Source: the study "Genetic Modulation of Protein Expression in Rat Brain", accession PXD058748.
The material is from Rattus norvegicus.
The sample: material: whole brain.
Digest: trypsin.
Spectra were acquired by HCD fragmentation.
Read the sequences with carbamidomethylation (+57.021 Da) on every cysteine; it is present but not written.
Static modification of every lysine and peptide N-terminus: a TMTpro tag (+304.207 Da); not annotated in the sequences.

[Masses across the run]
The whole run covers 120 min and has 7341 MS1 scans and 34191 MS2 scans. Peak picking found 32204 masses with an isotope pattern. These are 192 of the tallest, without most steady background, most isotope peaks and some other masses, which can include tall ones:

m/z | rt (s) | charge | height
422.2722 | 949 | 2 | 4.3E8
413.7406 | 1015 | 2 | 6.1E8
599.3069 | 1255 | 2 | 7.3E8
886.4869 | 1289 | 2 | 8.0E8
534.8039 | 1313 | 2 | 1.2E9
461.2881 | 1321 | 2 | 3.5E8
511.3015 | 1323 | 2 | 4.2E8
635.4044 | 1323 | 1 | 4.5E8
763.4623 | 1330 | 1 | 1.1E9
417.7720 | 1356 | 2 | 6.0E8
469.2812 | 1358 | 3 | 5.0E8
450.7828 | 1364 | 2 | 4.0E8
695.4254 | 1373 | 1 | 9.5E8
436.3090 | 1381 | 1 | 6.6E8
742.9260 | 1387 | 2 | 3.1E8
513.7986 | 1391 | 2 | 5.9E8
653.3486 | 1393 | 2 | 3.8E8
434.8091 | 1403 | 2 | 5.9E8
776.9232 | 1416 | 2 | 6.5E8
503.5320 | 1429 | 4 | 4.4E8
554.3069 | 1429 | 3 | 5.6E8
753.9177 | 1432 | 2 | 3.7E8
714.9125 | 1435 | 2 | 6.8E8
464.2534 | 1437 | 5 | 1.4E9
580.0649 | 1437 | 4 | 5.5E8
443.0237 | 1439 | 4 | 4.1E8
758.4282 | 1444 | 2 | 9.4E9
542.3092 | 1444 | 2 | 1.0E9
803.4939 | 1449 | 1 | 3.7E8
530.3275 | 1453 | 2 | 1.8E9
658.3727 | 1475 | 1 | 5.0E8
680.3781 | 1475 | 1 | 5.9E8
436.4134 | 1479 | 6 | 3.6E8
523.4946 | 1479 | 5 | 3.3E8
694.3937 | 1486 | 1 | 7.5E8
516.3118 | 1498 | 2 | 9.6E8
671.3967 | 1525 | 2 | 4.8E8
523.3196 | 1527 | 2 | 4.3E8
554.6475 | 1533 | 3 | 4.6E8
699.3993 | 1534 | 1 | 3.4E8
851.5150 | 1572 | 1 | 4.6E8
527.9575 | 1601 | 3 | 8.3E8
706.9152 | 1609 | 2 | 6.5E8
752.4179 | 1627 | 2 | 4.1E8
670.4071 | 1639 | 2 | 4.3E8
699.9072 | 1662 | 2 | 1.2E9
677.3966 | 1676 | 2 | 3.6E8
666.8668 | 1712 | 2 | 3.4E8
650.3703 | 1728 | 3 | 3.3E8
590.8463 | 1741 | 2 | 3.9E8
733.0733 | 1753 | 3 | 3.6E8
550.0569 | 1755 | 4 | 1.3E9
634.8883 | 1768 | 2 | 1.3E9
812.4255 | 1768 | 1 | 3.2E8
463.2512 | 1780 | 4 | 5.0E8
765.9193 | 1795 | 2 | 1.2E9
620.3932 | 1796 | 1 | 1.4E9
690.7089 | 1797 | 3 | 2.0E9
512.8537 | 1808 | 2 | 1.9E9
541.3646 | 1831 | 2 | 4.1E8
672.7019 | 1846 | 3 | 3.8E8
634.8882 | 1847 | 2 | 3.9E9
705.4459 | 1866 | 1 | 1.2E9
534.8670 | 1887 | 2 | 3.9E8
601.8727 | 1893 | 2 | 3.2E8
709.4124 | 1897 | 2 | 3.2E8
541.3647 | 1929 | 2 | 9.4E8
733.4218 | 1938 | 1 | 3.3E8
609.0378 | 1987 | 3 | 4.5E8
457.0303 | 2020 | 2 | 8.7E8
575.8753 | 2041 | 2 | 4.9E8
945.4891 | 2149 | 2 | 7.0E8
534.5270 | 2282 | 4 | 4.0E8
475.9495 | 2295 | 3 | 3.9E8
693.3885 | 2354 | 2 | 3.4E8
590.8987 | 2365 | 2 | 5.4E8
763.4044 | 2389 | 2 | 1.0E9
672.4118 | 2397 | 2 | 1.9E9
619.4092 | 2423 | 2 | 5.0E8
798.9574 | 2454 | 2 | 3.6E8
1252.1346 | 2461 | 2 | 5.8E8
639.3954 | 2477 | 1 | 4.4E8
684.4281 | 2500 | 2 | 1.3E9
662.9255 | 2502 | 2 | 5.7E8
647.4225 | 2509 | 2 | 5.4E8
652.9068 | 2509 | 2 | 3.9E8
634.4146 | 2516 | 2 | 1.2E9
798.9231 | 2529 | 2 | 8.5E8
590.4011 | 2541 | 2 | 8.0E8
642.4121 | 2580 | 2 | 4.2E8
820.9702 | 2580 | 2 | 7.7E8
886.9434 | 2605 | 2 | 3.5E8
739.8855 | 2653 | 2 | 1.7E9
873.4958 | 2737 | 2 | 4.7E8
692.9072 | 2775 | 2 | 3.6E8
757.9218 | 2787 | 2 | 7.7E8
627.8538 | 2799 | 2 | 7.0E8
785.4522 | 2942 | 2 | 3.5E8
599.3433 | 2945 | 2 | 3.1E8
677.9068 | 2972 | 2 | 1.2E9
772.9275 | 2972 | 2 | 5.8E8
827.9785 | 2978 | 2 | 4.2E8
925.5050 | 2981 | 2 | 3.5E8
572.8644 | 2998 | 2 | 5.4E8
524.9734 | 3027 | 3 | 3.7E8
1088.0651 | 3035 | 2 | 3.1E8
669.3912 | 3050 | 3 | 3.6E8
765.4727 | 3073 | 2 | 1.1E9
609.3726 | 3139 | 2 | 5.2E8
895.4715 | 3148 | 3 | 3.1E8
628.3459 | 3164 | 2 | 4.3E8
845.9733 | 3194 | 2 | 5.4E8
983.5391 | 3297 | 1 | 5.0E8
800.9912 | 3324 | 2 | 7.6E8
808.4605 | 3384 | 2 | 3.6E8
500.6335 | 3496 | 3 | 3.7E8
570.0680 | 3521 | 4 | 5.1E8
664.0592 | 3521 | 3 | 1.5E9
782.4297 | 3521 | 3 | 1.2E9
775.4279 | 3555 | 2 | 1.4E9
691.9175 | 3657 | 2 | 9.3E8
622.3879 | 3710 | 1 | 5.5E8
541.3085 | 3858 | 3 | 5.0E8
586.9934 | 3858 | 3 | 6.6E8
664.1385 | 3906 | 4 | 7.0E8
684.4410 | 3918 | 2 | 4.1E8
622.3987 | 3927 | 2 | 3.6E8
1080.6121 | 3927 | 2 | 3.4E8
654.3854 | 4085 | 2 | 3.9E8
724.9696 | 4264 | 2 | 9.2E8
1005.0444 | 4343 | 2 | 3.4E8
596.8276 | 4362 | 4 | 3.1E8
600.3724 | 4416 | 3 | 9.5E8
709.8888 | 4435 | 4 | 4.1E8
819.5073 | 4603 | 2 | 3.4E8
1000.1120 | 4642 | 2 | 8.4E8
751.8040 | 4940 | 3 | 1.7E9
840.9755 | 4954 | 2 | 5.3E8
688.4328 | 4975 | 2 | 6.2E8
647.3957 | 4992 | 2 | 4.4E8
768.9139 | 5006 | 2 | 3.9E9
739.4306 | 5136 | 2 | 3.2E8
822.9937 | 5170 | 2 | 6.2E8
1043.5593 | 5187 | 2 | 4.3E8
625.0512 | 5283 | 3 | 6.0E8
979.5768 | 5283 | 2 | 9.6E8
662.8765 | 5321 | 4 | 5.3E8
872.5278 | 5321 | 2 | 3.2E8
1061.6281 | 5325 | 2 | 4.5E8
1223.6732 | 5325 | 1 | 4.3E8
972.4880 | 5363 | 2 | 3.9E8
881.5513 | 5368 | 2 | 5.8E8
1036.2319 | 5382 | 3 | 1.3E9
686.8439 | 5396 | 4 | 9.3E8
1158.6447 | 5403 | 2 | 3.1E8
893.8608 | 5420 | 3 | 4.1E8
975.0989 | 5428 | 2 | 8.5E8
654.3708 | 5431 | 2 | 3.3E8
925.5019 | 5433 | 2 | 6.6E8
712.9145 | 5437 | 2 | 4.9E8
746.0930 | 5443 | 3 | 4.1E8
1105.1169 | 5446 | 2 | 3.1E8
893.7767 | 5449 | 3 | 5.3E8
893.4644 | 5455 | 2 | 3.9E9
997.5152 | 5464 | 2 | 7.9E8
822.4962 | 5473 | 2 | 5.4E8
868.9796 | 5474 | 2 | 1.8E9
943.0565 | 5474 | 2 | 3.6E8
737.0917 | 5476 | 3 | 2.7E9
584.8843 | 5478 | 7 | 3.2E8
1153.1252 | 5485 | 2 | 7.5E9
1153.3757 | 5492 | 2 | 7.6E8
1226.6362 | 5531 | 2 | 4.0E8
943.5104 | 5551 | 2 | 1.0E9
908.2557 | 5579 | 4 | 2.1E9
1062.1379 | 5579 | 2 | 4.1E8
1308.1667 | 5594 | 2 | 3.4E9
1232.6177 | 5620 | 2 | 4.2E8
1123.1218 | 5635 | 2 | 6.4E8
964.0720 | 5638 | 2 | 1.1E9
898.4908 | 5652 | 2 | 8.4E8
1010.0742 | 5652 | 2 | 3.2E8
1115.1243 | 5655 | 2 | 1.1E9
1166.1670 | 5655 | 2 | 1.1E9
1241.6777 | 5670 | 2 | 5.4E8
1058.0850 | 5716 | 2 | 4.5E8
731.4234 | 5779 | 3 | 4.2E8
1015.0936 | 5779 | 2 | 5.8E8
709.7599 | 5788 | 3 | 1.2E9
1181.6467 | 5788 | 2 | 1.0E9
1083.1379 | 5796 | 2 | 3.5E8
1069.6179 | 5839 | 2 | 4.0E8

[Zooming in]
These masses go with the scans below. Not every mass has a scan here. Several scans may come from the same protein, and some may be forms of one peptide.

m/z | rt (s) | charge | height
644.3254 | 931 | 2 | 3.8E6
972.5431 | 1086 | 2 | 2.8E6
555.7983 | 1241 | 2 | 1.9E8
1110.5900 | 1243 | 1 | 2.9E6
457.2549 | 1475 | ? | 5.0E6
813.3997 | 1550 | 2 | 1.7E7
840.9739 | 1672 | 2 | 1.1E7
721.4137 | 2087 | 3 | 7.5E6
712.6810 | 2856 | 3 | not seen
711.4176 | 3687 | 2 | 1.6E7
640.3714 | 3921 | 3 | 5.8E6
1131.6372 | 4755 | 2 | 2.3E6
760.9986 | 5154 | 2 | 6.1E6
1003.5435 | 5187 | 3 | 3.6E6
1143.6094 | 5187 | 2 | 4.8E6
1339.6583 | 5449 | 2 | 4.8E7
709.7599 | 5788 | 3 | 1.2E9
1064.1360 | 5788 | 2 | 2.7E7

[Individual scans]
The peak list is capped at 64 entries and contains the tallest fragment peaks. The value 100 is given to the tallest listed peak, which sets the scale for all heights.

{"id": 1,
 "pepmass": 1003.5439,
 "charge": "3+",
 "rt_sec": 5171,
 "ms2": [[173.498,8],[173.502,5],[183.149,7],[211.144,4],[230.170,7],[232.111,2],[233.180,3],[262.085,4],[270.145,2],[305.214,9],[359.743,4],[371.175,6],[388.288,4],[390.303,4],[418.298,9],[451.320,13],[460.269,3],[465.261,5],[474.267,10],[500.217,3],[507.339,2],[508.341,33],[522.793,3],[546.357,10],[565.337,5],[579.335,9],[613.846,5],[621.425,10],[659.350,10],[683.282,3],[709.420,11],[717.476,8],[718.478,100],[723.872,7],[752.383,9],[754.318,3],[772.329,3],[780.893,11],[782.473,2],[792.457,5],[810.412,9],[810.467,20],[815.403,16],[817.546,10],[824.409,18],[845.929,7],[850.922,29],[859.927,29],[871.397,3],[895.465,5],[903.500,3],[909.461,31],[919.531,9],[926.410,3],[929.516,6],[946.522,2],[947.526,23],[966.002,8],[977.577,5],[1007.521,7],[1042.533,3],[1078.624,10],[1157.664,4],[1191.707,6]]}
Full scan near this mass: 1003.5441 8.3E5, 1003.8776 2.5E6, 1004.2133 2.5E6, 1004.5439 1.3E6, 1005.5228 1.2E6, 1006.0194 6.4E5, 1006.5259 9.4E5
First choice: LQYTHPLCEGGSAVLTCVPLGK, probability 99%
Protein: F-box only protein 7 (Fbxo7, Q68FS3)
Peak labels: 451.320 = y1 | 508.341 = y2 | 621.425 = y3 | 718.478 = y4 | 359.743 = y4(2+) | 817.546 = y5 | 977.577 = y6 | 1078.624 = y7 | 1191.707 = y8 | 418.298 = b1 | 546.357 = b2 | 709.420 = b3 | 810.467 = b4 | 947.526 = b5 | 474.267 = b5(2+) | 522.793 = b6(2+) | 1157.664 = b7 | 579.335 = b7(2+) | 659.350 = b8(2+) | 723.872 = b9(2+) | 752.383 = b10(2+) | 780.893 = b11(2+) | 824.409 = b12(2+) | 859.927 = b13(2+) | 909.461 = b14(2+) | 966.002 = b15(2+) | 792.457 = b4-H2O | 929.516 = b5-H2O | 465.261 = b5-H2O(2+) | 815.403 = b12-H2O(2+) | 850.922 = b13-H2O(2+) | 1007.521 = b16-H2O(2+) | 390.303 = a1 | 782.473 = a4 | 919.531 = a5 | 183.149 = int(PL-CO) | 211.144 = int(PL) | 262.085 = int(TC) | 371.175 = int(PLC) | 500.217 = int(PLCE) | 305.214 = intact tag

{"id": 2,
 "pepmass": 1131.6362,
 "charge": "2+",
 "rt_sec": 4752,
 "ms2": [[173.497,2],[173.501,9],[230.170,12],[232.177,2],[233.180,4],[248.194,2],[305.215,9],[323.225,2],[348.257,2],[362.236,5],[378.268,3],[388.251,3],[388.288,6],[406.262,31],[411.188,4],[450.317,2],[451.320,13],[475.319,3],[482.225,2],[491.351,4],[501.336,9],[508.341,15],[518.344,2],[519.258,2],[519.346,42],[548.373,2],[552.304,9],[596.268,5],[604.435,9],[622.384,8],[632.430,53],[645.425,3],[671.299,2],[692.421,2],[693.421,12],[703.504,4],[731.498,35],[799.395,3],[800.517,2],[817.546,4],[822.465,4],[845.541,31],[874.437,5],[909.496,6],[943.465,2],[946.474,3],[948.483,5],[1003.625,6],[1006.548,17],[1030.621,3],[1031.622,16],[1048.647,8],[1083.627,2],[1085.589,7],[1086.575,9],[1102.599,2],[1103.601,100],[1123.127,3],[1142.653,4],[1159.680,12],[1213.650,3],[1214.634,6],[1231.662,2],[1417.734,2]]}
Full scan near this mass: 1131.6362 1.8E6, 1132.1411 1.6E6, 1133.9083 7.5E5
First choice: TIIVNWQPPSEANGK, probability 99%
Protein: Neogenin (Neo1, P97603)
Peak labels: 451.320 = y1 | 508.341 = y2 | 622.384 = y3 | 693.421 = y4 | 822.465 = y5 | 909.496 = y6 | 1006.548 = y7 | 1103.601 = y8 | 552.304 = y8(2+) | 1231.662 = y9 | 1417.734 = y10 | 406.262 = b1 | 519.346 = b2 | 632.430 = b3 | 731.498 = b4 | 845.541 = b5 | 1031.622 = b6 | 1159.680 = b7 | 1085.589 = y8-H2O | 1086.575 = y8-NH3 | 1213.650 = y9-H2O | 1214.634 = y9-NH3 | 501.336 = b2-H2O | 1142.653 = b7-NH3 | 378.268 = a1 | 491.351 = a2 | 604.435 = a3 | 703.504 = a4 | 817.546 = a5 | 1003.625 = a6 | 1123.127 = prec-NH3(2+) | 411.188 = int(PPSE) | 482.225 = int(PPSEA) | 596.268 = int(PPSEAN) | 305.215 = intact tag

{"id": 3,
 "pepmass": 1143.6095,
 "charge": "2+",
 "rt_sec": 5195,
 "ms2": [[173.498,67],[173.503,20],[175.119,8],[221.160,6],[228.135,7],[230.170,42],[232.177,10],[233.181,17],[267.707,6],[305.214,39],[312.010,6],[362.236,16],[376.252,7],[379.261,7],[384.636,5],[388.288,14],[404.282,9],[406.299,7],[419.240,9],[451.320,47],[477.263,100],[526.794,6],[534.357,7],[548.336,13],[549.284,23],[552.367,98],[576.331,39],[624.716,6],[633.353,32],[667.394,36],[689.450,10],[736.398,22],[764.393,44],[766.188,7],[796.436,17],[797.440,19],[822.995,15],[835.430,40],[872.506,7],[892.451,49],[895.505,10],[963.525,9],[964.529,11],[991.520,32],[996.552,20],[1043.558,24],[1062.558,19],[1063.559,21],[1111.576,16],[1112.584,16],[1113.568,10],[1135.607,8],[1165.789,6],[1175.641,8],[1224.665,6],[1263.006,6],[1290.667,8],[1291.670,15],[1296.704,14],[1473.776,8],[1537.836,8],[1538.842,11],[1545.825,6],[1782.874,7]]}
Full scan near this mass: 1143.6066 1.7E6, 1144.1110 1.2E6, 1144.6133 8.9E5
First choice: GDVGMAGVAIDTVEDTK, probability 99%
Protein: Methylmalonyl-CoA mutase, mitochondrial (Mmut, D3ZKG1)
Peak labels: 451.320 = y1 | 552.367 = y2 | 667.394 = y3 | 796.436 = y4 | 895.505 = y5 | 996.552 = y6 | 1111.576 = y7 | 1224.665 = y8 | 362.236 = b1 | 477.263 = b2 | 576.331 = b3 | 633.353 = b4 | 764.393 = b5 | 835.430 = b6 | 892.451 = b7 | 991.520 = b8 | 1062.558 = b9 | 1175.641 = b10 | 1290.667 = b11 | 534.357 = y2-H2O | 548.336 = a3 | 736.398 = a5 | 963.525 = a8 | 228.135 = int(AGV) | 305.214 = intact tag | 964.529 = a8 13C | 1063.559 = b9 13C | 1112.584 = y7 13C

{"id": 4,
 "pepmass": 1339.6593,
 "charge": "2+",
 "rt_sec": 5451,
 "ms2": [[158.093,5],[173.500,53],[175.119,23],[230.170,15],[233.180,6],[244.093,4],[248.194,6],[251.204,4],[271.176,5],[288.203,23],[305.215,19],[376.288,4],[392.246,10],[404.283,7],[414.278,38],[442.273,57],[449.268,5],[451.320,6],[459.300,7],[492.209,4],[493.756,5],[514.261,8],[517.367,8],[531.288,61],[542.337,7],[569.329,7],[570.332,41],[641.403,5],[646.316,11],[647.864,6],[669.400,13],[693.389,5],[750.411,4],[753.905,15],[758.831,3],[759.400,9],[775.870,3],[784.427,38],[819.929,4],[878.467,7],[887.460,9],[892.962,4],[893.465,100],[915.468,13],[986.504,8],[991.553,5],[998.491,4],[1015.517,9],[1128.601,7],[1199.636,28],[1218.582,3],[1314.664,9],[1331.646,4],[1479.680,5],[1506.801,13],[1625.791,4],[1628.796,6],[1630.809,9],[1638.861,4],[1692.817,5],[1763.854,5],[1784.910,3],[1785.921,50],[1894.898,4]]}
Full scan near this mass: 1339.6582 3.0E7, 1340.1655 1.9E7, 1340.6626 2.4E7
First choice: HQVDMASYQDAIQQLDNELR, probability 99%
Protein: Neurofilament heavy polypeptide (Nefh, P16884)
Peak labels: 175.119 = y1 | 288.203 = y2 | 531.288 = y4 | 646.316 = y5 | 759.400 = y6 | 887.460 = y7 | 1015.517 = y8 | 1128.601 = y9 | 1199.636 = y10 | 1314.664 = y11 | 1692.817 = y14 | 1763.854 = y15 | 1894.898 = y16 | 442.273 = b1 | 570.332 = b2 | 669.400 = b3 | 784.427 = b4 | 915.468 = b5 | 986.504 = b6 | 1479.680 = b10 | 775.870 = b11(2+) | 158.093 = y1-NH3 | 271.176 = y2-NH3 | 514.261 = y4-NH3 | 998.491 = y8-NH3 | 1218.582 = b8-H2O | 414.278 = a1 | 542.337 = a2 | 641.403 = a3 | 244.093 = int(QD) | 305.215 = intact tag

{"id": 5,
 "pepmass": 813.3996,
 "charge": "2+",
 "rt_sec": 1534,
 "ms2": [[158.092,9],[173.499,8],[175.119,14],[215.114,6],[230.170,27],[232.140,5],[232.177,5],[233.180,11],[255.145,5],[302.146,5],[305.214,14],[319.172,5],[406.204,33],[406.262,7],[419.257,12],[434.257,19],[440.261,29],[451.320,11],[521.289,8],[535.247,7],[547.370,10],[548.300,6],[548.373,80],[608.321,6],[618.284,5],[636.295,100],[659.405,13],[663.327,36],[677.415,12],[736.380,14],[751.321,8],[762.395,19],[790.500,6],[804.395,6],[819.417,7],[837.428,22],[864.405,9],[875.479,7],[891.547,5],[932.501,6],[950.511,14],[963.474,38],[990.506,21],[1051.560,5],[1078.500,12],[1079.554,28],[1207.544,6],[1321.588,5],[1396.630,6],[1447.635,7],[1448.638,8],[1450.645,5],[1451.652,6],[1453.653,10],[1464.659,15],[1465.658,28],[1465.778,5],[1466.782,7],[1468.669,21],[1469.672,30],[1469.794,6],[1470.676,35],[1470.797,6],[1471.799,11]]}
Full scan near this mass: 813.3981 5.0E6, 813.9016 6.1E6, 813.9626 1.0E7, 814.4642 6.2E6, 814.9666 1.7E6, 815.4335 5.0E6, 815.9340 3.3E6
First choice: NEDVLDTESSGR, probability 99%
Protein: Neogenin (Neo1, P97603)
Peak labels: 175.119 = y1 | 232.140 = y2 | 319.172 = y3 | 406.204 = y4 | 535.247 = y5 | 636.295 = y6 | 751.321 = y7 | 864.405 = y8 | 963.474 = y9 | 1078.500 = y10 | 1207.544 = y11 | 419.257 = b1 | 548.300 = b2 | 663.327 = b3 | 762.395 = b4 | 875.479 = b5 | 990.506 = b6 | 158.092 = y1-NH3 | 215.114 = y2-NH3 | 302.146 = y3-NH3 | 618.284 = y6-H2O | 804.395 = prec-H2O(2+) | 305.214 = intact tag
Probably mixed in: ESSQTIEPK, 2+, precursor 813.96. Ions: 451.320 = y1 | 521.289 = b2 | 548.373 = y2 | 608.321 = b3 | 677.415 = y3 | 736.380 = b4 | 790.500 = y4 | 837.428 = b5 | 891.547 = y5 | 950.511 = b6 | 1079.554 = b7

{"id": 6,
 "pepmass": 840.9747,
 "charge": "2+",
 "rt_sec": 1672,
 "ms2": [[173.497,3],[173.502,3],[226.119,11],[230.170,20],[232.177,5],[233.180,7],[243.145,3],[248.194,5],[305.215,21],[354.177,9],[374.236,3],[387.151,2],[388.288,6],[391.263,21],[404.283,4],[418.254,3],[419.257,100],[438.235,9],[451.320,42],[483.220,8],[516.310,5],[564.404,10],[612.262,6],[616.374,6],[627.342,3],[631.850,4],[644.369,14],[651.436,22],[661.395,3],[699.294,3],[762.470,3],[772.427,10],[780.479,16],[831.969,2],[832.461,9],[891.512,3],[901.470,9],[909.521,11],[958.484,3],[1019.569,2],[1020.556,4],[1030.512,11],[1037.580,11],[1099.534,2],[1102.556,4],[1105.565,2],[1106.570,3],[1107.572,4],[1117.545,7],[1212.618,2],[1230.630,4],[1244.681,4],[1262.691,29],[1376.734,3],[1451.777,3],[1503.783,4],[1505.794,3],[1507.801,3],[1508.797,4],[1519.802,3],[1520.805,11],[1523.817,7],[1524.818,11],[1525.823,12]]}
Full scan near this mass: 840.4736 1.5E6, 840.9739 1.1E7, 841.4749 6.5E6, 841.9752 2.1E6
First choice: NPQQEESLK, probability 99%
Protein: BAG cochaperone 2 (Bag2, A0ABK0LSR0)
Peak labels: 451.320 = y1 | 564.404 = y2 | 651.436 = y3 | 780.479 = y4 | 909.521 = y5 | 1037.580 = y6 | 1262.691 = y8 | 631.850 = y8(2+) | 419.257 = b1 | 516.310 = b2 | 644.369 = b3 | 772.427 = b4 | 901.470 = b5 | 1030.512 = b6 | 1117.545 = b7 | 1230.630 = b8 | 762.470 = y4-H2O | 891.512 = y5-H2O | 1019.569 = y6-H2O | 1020.556 = y6-NH3 | 1244.681 = y8-H2O | 627.342 = b3-NH3 | 1099.534 = b7-H2O | 1212.618 = b8-H2O | 391.263 = a1 | 616.374 = a3 | 831.969 = prec-H2O(2+) | 832.461 = prec-NH3(2+) | 226.119 = int(PQ) | 354.177 = int(PQQ) | 387.151 = int(QEE) | 483.220 = int(PQQE) | 612.262 = int(PQQEE) | 699.294 = int(PQQEES) | 305.215 = intact tag

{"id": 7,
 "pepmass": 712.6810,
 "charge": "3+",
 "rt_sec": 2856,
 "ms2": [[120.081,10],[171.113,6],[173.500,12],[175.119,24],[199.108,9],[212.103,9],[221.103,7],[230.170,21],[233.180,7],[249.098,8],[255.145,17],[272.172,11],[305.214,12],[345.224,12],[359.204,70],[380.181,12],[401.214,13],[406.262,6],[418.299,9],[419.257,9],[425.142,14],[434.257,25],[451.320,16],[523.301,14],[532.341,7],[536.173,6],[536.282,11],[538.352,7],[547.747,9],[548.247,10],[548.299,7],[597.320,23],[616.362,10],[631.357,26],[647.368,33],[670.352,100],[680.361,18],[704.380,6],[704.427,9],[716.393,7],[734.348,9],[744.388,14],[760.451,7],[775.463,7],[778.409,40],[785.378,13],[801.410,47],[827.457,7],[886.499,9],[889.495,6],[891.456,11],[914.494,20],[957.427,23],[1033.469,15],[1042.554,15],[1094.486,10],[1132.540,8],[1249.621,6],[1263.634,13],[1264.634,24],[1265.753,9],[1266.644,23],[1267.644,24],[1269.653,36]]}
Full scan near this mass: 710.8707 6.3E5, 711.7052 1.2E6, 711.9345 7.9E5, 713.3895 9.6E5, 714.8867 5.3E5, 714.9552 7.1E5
First choice: EYFGLQHGDDPVDSPR, probability 99%
Protein: protein-tyrosine-phosphatase (Ptpn3, A0ABK0L0K4)
Peak labels: 175.119 = y1 | 272.172 = y2 | 359.204 = y3 | 670.352 = y6 | 785.378 = y7 | 957.427 = y9 | 1094.486 = y10 | 547.747 = y10(2+) | 434.257 = b1 | 597.320 = b2 | 744.388 = b3 | 801.410 = b4 | 914.494 = b5 | 1042.554 = b6 | 255.145 = y2-NH3 | 406.262 = a1 | 716.393 = a3 | 886.499 = a5 | 171.113 = int(GL) | 425.142 = int(HGDD) | 120.081 = imm F | 305.214 = intact tag | 548.247 = y10(2+) 13C
Probably mixed in: IM(ox)DPNIVGSEHYDVAR, 3+, precursor 712.69. Ions: 345.224 = y3 | 680.361 = b3 | 891.456 = b5 | 1033.469 = y9 | 1132.540 = y10

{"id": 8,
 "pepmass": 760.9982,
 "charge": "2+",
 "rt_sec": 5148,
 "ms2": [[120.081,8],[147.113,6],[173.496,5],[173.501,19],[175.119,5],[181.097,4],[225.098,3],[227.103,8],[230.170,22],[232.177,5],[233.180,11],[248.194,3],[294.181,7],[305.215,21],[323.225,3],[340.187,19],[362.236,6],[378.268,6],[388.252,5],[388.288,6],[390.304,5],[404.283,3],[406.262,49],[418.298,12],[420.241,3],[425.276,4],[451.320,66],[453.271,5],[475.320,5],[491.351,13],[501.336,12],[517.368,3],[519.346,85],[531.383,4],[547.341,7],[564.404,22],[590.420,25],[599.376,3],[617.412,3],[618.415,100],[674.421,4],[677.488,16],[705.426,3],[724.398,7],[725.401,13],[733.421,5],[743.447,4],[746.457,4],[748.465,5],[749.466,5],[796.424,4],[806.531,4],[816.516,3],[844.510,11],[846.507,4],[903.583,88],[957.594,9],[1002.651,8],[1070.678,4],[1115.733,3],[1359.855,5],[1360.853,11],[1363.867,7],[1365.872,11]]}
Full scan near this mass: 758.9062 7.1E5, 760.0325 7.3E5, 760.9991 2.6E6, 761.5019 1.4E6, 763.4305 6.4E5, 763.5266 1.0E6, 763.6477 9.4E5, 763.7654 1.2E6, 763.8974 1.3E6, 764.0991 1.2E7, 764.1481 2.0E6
First choice: TLVPELIK, probability 99%
Protein: Methylmalonyl-CoA mutase, mitochondrial (Mmut, D3ZKG1)
Peak labels: 451.320 = y1 | 564.404 = y2 | 677.488 = y3 | 806.531 = y4 | 903.583 = y5 | 1002.651 = y6 | 1115.733 = y7 | 406.262 = b1 | 519.346 = b2 | 618.415 = b3 | 844.510 = b5 | 957.594 = b6 | 1070.678 = b7 | 501.336 = b2-H2O | 378.268 = a1 | 491.351 = a2 | 590.420 = a3 | 816.516 = a5 | 227.103 = int(PE) | 340.187 = int(PEL) | 453.271 = int(PELI) | 305.215 = intact tag

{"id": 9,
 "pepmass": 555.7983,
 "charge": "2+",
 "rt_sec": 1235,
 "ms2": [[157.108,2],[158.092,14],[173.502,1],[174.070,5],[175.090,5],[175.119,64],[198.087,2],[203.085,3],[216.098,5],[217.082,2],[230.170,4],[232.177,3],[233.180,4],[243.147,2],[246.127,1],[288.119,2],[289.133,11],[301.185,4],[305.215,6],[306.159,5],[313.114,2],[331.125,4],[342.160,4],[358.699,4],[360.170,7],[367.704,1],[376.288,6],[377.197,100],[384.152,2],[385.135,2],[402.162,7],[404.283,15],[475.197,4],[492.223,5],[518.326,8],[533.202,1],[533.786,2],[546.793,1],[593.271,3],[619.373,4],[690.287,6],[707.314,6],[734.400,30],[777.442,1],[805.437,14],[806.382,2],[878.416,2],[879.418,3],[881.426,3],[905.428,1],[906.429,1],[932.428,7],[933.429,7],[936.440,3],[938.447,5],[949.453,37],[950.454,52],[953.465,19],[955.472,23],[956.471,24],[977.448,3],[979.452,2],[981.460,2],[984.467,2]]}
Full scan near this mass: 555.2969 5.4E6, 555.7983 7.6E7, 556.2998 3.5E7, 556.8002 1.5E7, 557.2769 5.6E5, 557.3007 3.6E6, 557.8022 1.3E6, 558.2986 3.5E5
First choice: VNTDAMR, probability 99%
Protein: Neurofilament heavy polypeptide (Nefh, P16884)
Peak labels: 175.119 = y1 | 306.159 = y2 | 377.197 = y3 | 492.223 = y4 | 593.271 = y5 | 707.314 = y6 | 404.283 = b1 | 518.326 = b2 | 619.373 = b3 | 734.400 = b4 | 805.437 = b5 | 157.108 = y1-H2O | 158.092 = y1-NH3 | 289.133 = y2-NH3 | 360.170 = y3-NH3 | 475.197 = y4-NH3 | 690.287 = y6-NH3 | 376.288 = a1 | 777.442 = a5 | 546.793 = prec-H2O(2+) | 175.090 = int(AM-CO) | 198.087 = int(NT-H2O) | 203.085 = int(AM) | 216.098 = int(NT) | 217.082 = int(TD) | 288.119 = int(TDA) | 313.114 = int(NTD-H2O) | 331.125 = int(NTD) | 402.162 = int(NTDA) | 305.215 = intact tag

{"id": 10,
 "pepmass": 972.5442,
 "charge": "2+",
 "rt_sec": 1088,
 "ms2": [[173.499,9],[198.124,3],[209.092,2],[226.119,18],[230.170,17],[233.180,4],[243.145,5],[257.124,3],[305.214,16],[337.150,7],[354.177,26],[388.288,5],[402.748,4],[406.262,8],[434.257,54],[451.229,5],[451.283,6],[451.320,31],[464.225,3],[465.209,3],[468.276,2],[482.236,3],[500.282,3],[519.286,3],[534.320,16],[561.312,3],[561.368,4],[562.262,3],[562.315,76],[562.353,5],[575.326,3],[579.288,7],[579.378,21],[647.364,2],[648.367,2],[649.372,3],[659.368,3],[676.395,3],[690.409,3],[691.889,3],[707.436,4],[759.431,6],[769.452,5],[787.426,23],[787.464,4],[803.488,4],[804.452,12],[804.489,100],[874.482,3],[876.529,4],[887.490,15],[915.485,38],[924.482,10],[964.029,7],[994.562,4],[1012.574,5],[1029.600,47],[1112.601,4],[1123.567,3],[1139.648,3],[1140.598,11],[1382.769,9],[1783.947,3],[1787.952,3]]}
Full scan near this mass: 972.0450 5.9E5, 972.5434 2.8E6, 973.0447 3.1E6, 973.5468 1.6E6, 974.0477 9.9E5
First choice: EQPQQPQPQQK, probability 99%
Protein: RCG50655 (Tfcp2, A6KCK2)
Peak labels: 451.320 = y1 | 579.378 = y2 | 707.436 = y3 | 804.489 = y4 | 1029.600 = y6 | 1382.769 = y9 | 691.889 = y9(2+) | 434.257 = b1 | 562.315 = b2 | 659.368 = b3 | 787.426 = b4 | 915.485 = b5 | 1140.598 = b7 | 561.368 = y2-H2O | 562.353 = y2-NH3 | 690.409 = y3-NH3 | 787.464 = y4-NH3 | 1012.574 = y6-NH3 | 1123.567 = b7-NH3 | 406.262 = a1 | 534.320 = a2 | 759.431 = a4 | 887.490 = a5 | 1112.601 = a7 | 964.029 = prec-NH3(2+) | 198.124 = int(QP-CO) | 226.119 = int(QP) | 257.124 = int(QQ) | 354.177 = int(QPQ) | 451.229 = int(PQQP) | 482.236 = int(QPQQ) | 579.288 = int(PQQPQ) | 305.214 = intact tag

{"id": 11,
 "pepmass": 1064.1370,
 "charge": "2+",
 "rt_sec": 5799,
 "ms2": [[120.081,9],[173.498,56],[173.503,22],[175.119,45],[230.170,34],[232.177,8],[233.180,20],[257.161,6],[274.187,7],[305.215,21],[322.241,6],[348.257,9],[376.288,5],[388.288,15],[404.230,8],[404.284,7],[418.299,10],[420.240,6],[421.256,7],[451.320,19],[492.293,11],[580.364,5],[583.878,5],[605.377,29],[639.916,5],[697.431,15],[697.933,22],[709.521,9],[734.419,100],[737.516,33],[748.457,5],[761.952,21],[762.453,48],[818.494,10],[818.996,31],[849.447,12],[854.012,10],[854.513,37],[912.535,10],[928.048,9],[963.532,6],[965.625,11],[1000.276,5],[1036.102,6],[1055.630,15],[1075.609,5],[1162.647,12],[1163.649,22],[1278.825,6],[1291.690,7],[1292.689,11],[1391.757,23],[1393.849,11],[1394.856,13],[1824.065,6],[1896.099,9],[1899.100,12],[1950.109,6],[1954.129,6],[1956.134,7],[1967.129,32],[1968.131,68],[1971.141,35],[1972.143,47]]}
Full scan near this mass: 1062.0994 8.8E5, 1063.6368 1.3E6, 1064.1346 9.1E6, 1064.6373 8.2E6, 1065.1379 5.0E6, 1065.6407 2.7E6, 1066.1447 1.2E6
First choice: KVESLLDELAFVR, probability 99%
Protein: Alpha-internexin (Ina, P23565)
Peak labels: 175.119 = y1 | 274.187 = y2 | 421.256 = y3 | 492.293 = y4 | 605.377 = y5 | 734.419 = y6 | 849.447 = y7 | 1075.609 = y9 | 1162.647 = y10 | 1291.690 = y11 | 737.516 = b1 | 965.625 = b3 | 1278.825 = b6 | 639.916 = b6(2+) | 1393.849 = b7 | 697.431 = b7(2+) | 761.952 = b8(2+) | 818.494 = b9(2+) | 854.012 = b10(2+) | 257.161 = y2-NH3 | 404.230 = y3-NH3 | 709.521 = a1 | 1055.630 = prec-NH3(2+) | 120.081 = imm F | 305.215 = intact tag | 697.933 = b7(2+) 13C | 1292.689 = y11 13C | 1394.856 = b7 13C

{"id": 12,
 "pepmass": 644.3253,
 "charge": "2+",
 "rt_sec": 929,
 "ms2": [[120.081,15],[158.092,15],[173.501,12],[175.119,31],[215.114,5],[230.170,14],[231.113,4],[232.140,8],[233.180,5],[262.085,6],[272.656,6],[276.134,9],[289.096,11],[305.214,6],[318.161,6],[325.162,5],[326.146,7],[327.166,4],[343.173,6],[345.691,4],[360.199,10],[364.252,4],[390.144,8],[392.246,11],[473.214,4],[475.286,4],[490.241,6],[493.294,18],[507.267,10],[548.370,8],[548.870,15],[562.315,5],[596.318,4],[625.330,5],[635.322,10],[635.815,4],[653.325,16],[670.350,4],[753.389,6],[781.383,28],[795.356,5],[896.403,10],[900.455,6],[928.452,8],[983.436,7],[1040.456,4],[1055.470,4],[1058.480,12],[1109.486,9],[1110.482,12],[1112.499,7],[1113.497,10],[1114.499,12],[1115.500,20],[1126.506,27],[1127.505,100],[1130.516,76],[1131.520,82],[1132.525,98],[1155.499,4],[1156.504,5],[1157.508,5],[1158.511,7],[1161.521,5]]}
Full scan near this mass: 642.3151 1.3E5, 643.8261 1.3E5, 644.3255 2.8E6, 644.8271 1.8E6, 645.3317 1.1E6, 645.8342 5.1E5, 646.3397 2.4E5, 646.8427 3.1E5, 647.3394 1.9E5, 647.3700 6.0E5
First choice: STCQFQGR, probability 99%
Protein: Protein kinase C-binding protein NELL2 (Nell2, Q62918)
Peak labels: 175.119 = y1 | 232.140 = y2 | 360.199 = y3 | 507.267 = y4 | 635.322 = y5 | 795.356 = y6 | 896.403 = y7 | 392.246 = b1 | 493.294 = b2 | 653.325 = b3 | 781.383 = b4 | 928.452 = b5 | 158.092 = y1-NH3 | 215.114 = y2-NH3 | 343.173 = y3-NH3 | 490.241 = y4-NH3 | 475.286 = b2-H2O | 364.252 = a1 | 625.330 = a3 | 753.389 = a4 | 900.455 = a5 | 635.815 = prec-NH3(2+) | 390.144 = int(TCQ) | 120.081 = imm F | 305.214 = intact tag

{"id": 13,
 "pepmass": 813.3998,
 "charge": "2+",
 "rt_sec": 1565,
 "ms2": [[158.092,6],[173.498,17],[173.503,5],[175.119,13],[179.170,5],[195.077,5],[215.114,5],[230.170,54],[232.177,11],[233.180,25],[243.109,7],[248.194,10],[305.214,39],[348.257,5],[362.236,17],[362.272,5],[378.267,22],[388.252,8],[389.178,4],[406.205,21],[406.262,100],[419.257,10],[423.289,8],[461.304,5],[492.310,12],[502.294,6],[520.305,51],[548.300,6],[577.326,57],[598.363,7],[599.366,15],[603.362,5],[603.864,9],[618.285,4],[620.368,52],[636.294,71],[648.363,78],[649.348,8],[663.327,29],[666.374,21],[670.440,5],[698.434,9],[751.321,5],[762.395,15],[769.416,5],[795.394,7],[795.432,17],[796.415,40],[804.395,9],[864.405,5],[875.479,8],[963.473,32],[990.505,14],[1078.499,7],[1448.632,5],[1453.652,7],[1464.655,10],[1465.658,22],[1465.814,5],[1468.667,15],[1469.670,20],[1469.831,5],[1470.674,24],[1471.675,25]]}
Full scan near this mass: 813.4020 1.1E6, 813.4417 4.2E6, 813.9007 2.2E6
The same precursor as scan 5. Recurring here: that scan's b6, y1, y4, y6, y7, y8, y9 and y10.
First choice: NEDVLDTESSGR, probability 99%
Protein: Neogenin (Neo1, P97603)
Peak labels: 175.119 = y1 | 406.205 = y4 | 636.294 = y6 | 751.321 = y7 | 864.405 = y8 | 963.473 = y9 | 1078.499 = y10 | 419.257 = b1 | 548.300 = b2 | 663.327 = b3 | 762.395 = b4 | 875.479 = b5 | 990.505 = b6 | 158.092 = y1-NH3 | 215.114 = y2-NH3 | 389.178 = y4-NH3 | 618.285 = y6-H2O | 520.305 = a2 | 804.395 = prec-H2O(2+) | 305.214 = intact tag

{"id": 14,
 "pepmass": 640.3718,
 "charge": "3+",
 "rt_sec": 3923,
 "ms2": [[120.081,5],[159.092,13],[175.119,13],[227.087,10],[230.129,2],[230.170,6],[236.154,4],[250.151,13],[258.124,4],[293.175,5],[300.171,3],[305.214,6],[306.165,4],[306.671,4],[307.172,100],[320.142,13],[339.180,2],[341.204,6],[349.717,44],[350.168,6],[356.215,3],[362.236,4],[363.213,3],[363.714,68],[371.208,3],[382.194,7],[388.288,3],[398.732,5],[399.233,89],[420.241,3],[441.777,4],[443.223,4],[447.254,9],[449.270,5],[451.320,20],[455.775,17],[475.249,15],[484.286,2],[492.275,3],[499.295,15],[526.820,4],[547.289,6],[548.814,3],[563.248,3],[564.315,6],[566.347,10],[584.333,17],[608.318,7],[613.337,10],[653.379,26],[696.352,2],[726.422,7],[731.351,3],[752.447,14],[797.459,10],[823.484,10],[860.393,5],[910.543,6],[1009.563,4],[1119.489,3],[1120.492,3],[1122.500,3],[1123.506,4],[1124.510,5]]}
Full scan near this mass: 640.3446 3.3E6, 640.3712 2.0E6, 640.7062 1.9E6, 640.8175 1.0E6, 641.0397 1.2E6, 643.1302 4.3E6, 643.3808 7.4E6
First choice: GHNIALWAVSDK, probability 99%
Protein: Tectonin beta-propeller repeat-containing protein 1 (Tecpr1, Q3ZBA0)
Peak labels: 451.320 = y1 | 566.347 = y2 | 653.379 = y3 | 752.447 = y4 | 823.484 = y5 | 1009.563 = y6 | 362.236 = b1 | 499.295 = b2 | 250.151 = b2(2+) | 613.337 = b3 | 307.172 = b3(2+) | 726.422 = b4 | 363.714 = b4(2+) | 797.459 = b5 | 399.233 = b5(2+) | 910.543 = b6 | 455.775 = b6(2+) | 548.814 = b7(2+) | 584.333 = b8(2+) | 230.129 = int(WA-CO) | 258.124 = int(WA) | 300.171 = int(LW) | 371.208 = int(ALW) | 159.092 = imm W | 305.214 = intact tag

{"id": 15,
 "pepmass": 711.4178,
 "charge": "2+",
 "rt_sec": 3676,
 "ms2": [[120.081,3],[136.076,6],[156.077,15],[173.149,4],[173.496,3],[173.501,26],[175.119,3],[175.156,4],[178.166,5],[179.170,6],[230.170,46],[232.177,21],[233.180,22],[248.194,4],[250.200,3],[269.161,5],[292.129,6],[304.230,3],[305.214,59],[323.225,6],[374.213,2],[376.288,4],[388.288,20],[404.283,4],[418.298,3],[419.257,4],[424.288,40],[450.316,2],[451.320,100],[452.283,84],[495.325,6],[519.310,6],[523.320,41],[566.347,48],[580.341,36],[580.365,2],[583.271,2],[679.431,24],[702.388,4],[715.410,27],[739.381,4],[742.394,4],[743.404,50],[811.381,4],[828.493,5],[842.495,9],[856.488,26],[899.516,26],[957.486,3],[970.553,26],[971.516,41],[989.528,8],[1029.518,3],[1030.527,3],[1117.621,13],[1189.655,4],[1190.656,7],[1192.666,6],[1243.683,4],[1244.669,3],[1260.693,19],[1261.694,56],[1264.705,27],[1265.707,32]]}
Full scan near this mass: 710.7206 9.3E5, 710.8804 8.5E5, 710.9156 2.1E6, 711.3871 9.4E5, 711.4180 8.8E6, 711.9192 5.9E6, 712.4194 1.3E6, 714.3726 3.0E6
First choice: FAGYIDK, probability 99%
Protein: Neurofilament heavy polypeptide (Nefh, P16884)
Peak labels: 451.320 = y1 | 566.347 = y2 | 679.431 = y3 | 842.495 = y4 | 899.516 = y5 | 970.553 = y6 | 452.283 = b1 | 523.320 = b2 | 580.341 = b3 | 743.404 = b4 | 856.488 = b5 | 971.516 = b6 | 424.288 = a1 | 495.325 = a2 | 715.410 = a4 | 828.493 = a5 | 292.129 = int(AGY) | 120.081 = imm F | 136.076 = imm Y | 305.214 = intact tag

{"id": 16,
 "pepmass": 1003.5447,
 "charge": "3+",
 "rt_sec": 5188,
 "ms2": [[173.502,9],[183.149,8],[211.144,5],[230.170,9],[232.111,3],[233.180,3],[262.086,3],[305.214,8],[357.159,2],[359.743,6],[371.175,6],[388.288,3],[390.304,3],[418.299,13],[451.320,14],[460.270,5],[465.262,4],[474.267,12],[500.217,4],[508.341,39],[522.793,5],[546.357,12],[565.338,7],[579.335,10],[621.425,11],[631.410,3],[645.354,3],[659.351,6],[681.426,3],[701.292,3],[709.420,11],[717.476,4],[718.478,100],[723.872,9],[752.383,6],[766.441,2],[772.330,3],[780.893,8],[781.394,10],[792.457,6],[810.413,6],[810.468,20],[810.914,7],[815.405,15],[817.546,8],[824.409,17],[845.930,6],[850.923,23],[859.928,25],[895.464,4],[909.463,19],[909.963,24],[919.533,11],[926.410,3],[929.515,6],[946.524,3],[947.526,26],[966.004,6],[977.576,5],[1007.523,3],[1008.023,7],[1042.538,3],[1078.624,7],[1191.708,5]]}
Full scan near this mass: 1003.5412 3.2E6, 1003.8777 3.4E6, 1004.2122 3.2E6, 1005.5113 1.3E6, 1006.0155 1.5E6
The same precursor as scan 1 and at about the same time. Shared peaks include scan 1's y2, y3, y4, y4(2+), y5, y6, y7 and y8.
First choice: LQYTHPLCEGGSAVLTCVPLGK, probability 99%
Protein: F-box only protein 7 (Fbxo7, Q68FS3)
Peak labels: 451.320 = y1 | 508.341 = y2 | 621.425 = y3 | 718.478 = y4 | 359.743 = y4(2+) | 817.546 = y5 | 977.576 = y6 | 1078.624 = y7 | 1191.708 = y8 | 418.299 = b1 | 546.357 = b2 | 709.420 = b3 | 810.468 = b4 | 947.526 = b5 | 474.267 = b5(2+) | 522.793 = b6(2+) | 579.335 = b7(2+) | 659.351 = b8(2+) | 723.872 = b9(2+) | 752.383 = b10(2+) | 780.893 = b11(2+) | 824.409 = b12(2+) | 859.928 = b13(2+) | 909.463 = b14(2+) | 966.004 = b15(2+) | 792.457 = b4-H2O | 929.515 = b5-H2O | 465.262 = b5-H2O(2+) | 815.405 = b12-H2O(2+) | 850.923 = b13-H2O(2+) | 1007.523 = b16-H2O(2+) | 1008.023 = b16-NH3(2+) | 390.304 = a1 | 681.426 = a3 | 919.533 = a5 | 183.149 = int(PL-CO) | 211.144 = int(PL) | 262.086 = int(TC) | 357.159 = int(CVP) | 371.175 = int(PLC) | 500.217 = int(PLCE) | 305.214 = intact tag | 781.394 = b11(2+) 13C | 909.963 = b14(2+) 13C

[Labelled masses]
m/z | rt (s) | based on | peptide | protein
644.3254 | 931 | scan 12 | STCQFQGR | Nell2
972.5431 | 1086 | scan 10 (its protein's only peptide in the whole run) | EQPQQPQPQQK | Tfcp2 (rests on one peptide)
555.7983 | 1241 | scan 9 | VNTDAMR | Nefh
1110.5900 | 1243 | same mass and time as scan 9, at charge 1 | VNTDAMR | Nefh
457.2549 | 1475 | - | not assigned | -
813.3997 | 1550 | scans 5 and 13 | NEDVLDTESSGR | Neo1
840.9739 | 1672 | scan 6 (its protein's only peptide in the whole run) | NPQQEESLK | Bag2 (rests on one peptide)
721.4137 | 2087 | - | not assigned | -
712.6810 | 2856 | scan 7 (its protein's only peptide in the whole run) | EYFGLQHGDDPVDSPR | Ptpn3 (rests on one peptide)
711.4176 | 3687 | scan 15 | FAGYIDK | Nefh
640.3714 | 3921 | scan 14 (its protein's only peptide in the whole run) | GHNIALWAVSDK | Tecpr1 (rests on one peptide)
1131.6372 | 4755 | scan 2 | TIIVNWQPPSEANGK | Neo1
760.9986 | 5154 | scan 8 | TLVPELIK | Mmut
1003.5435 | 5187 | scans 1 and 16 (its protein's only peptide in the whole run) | LQYTHPLCEGGSAVLTCVPLGK | Fbxo7 (rests on one peptide)
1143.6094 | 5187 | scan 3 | GDVGMAGVAIDTVEDTK | Mmut
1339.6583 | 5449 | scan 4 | HQVDMASYQDAIQQLDNELR | Nefh
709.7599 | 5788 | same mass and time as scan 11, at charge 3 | KVESLLDELAFVR | Ina
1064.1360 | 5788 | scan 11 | KVESLLDELAFVR | Ina

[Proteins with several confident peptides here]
- Scans 2, 5 and 13: 2 peptides of Neogenin (Neo1, P97603). These scans cover residues 254-265 and 941-955 of its 1377 residues.
- Scans 3 and 8: 2 peptides of Methylmalonyl-CoA mutase, mitochondrial (Mmut, D3ZKG1). These scans cover residues 238-254 and 763-770 of its 833 residues.
- Scans 4, 9 and 15: 3 peptides of Neurofilament heavy polypeptide (Nefh, P16884). These scans cover residues 105-111, 302-308 and 349-368 of its 1072 residues.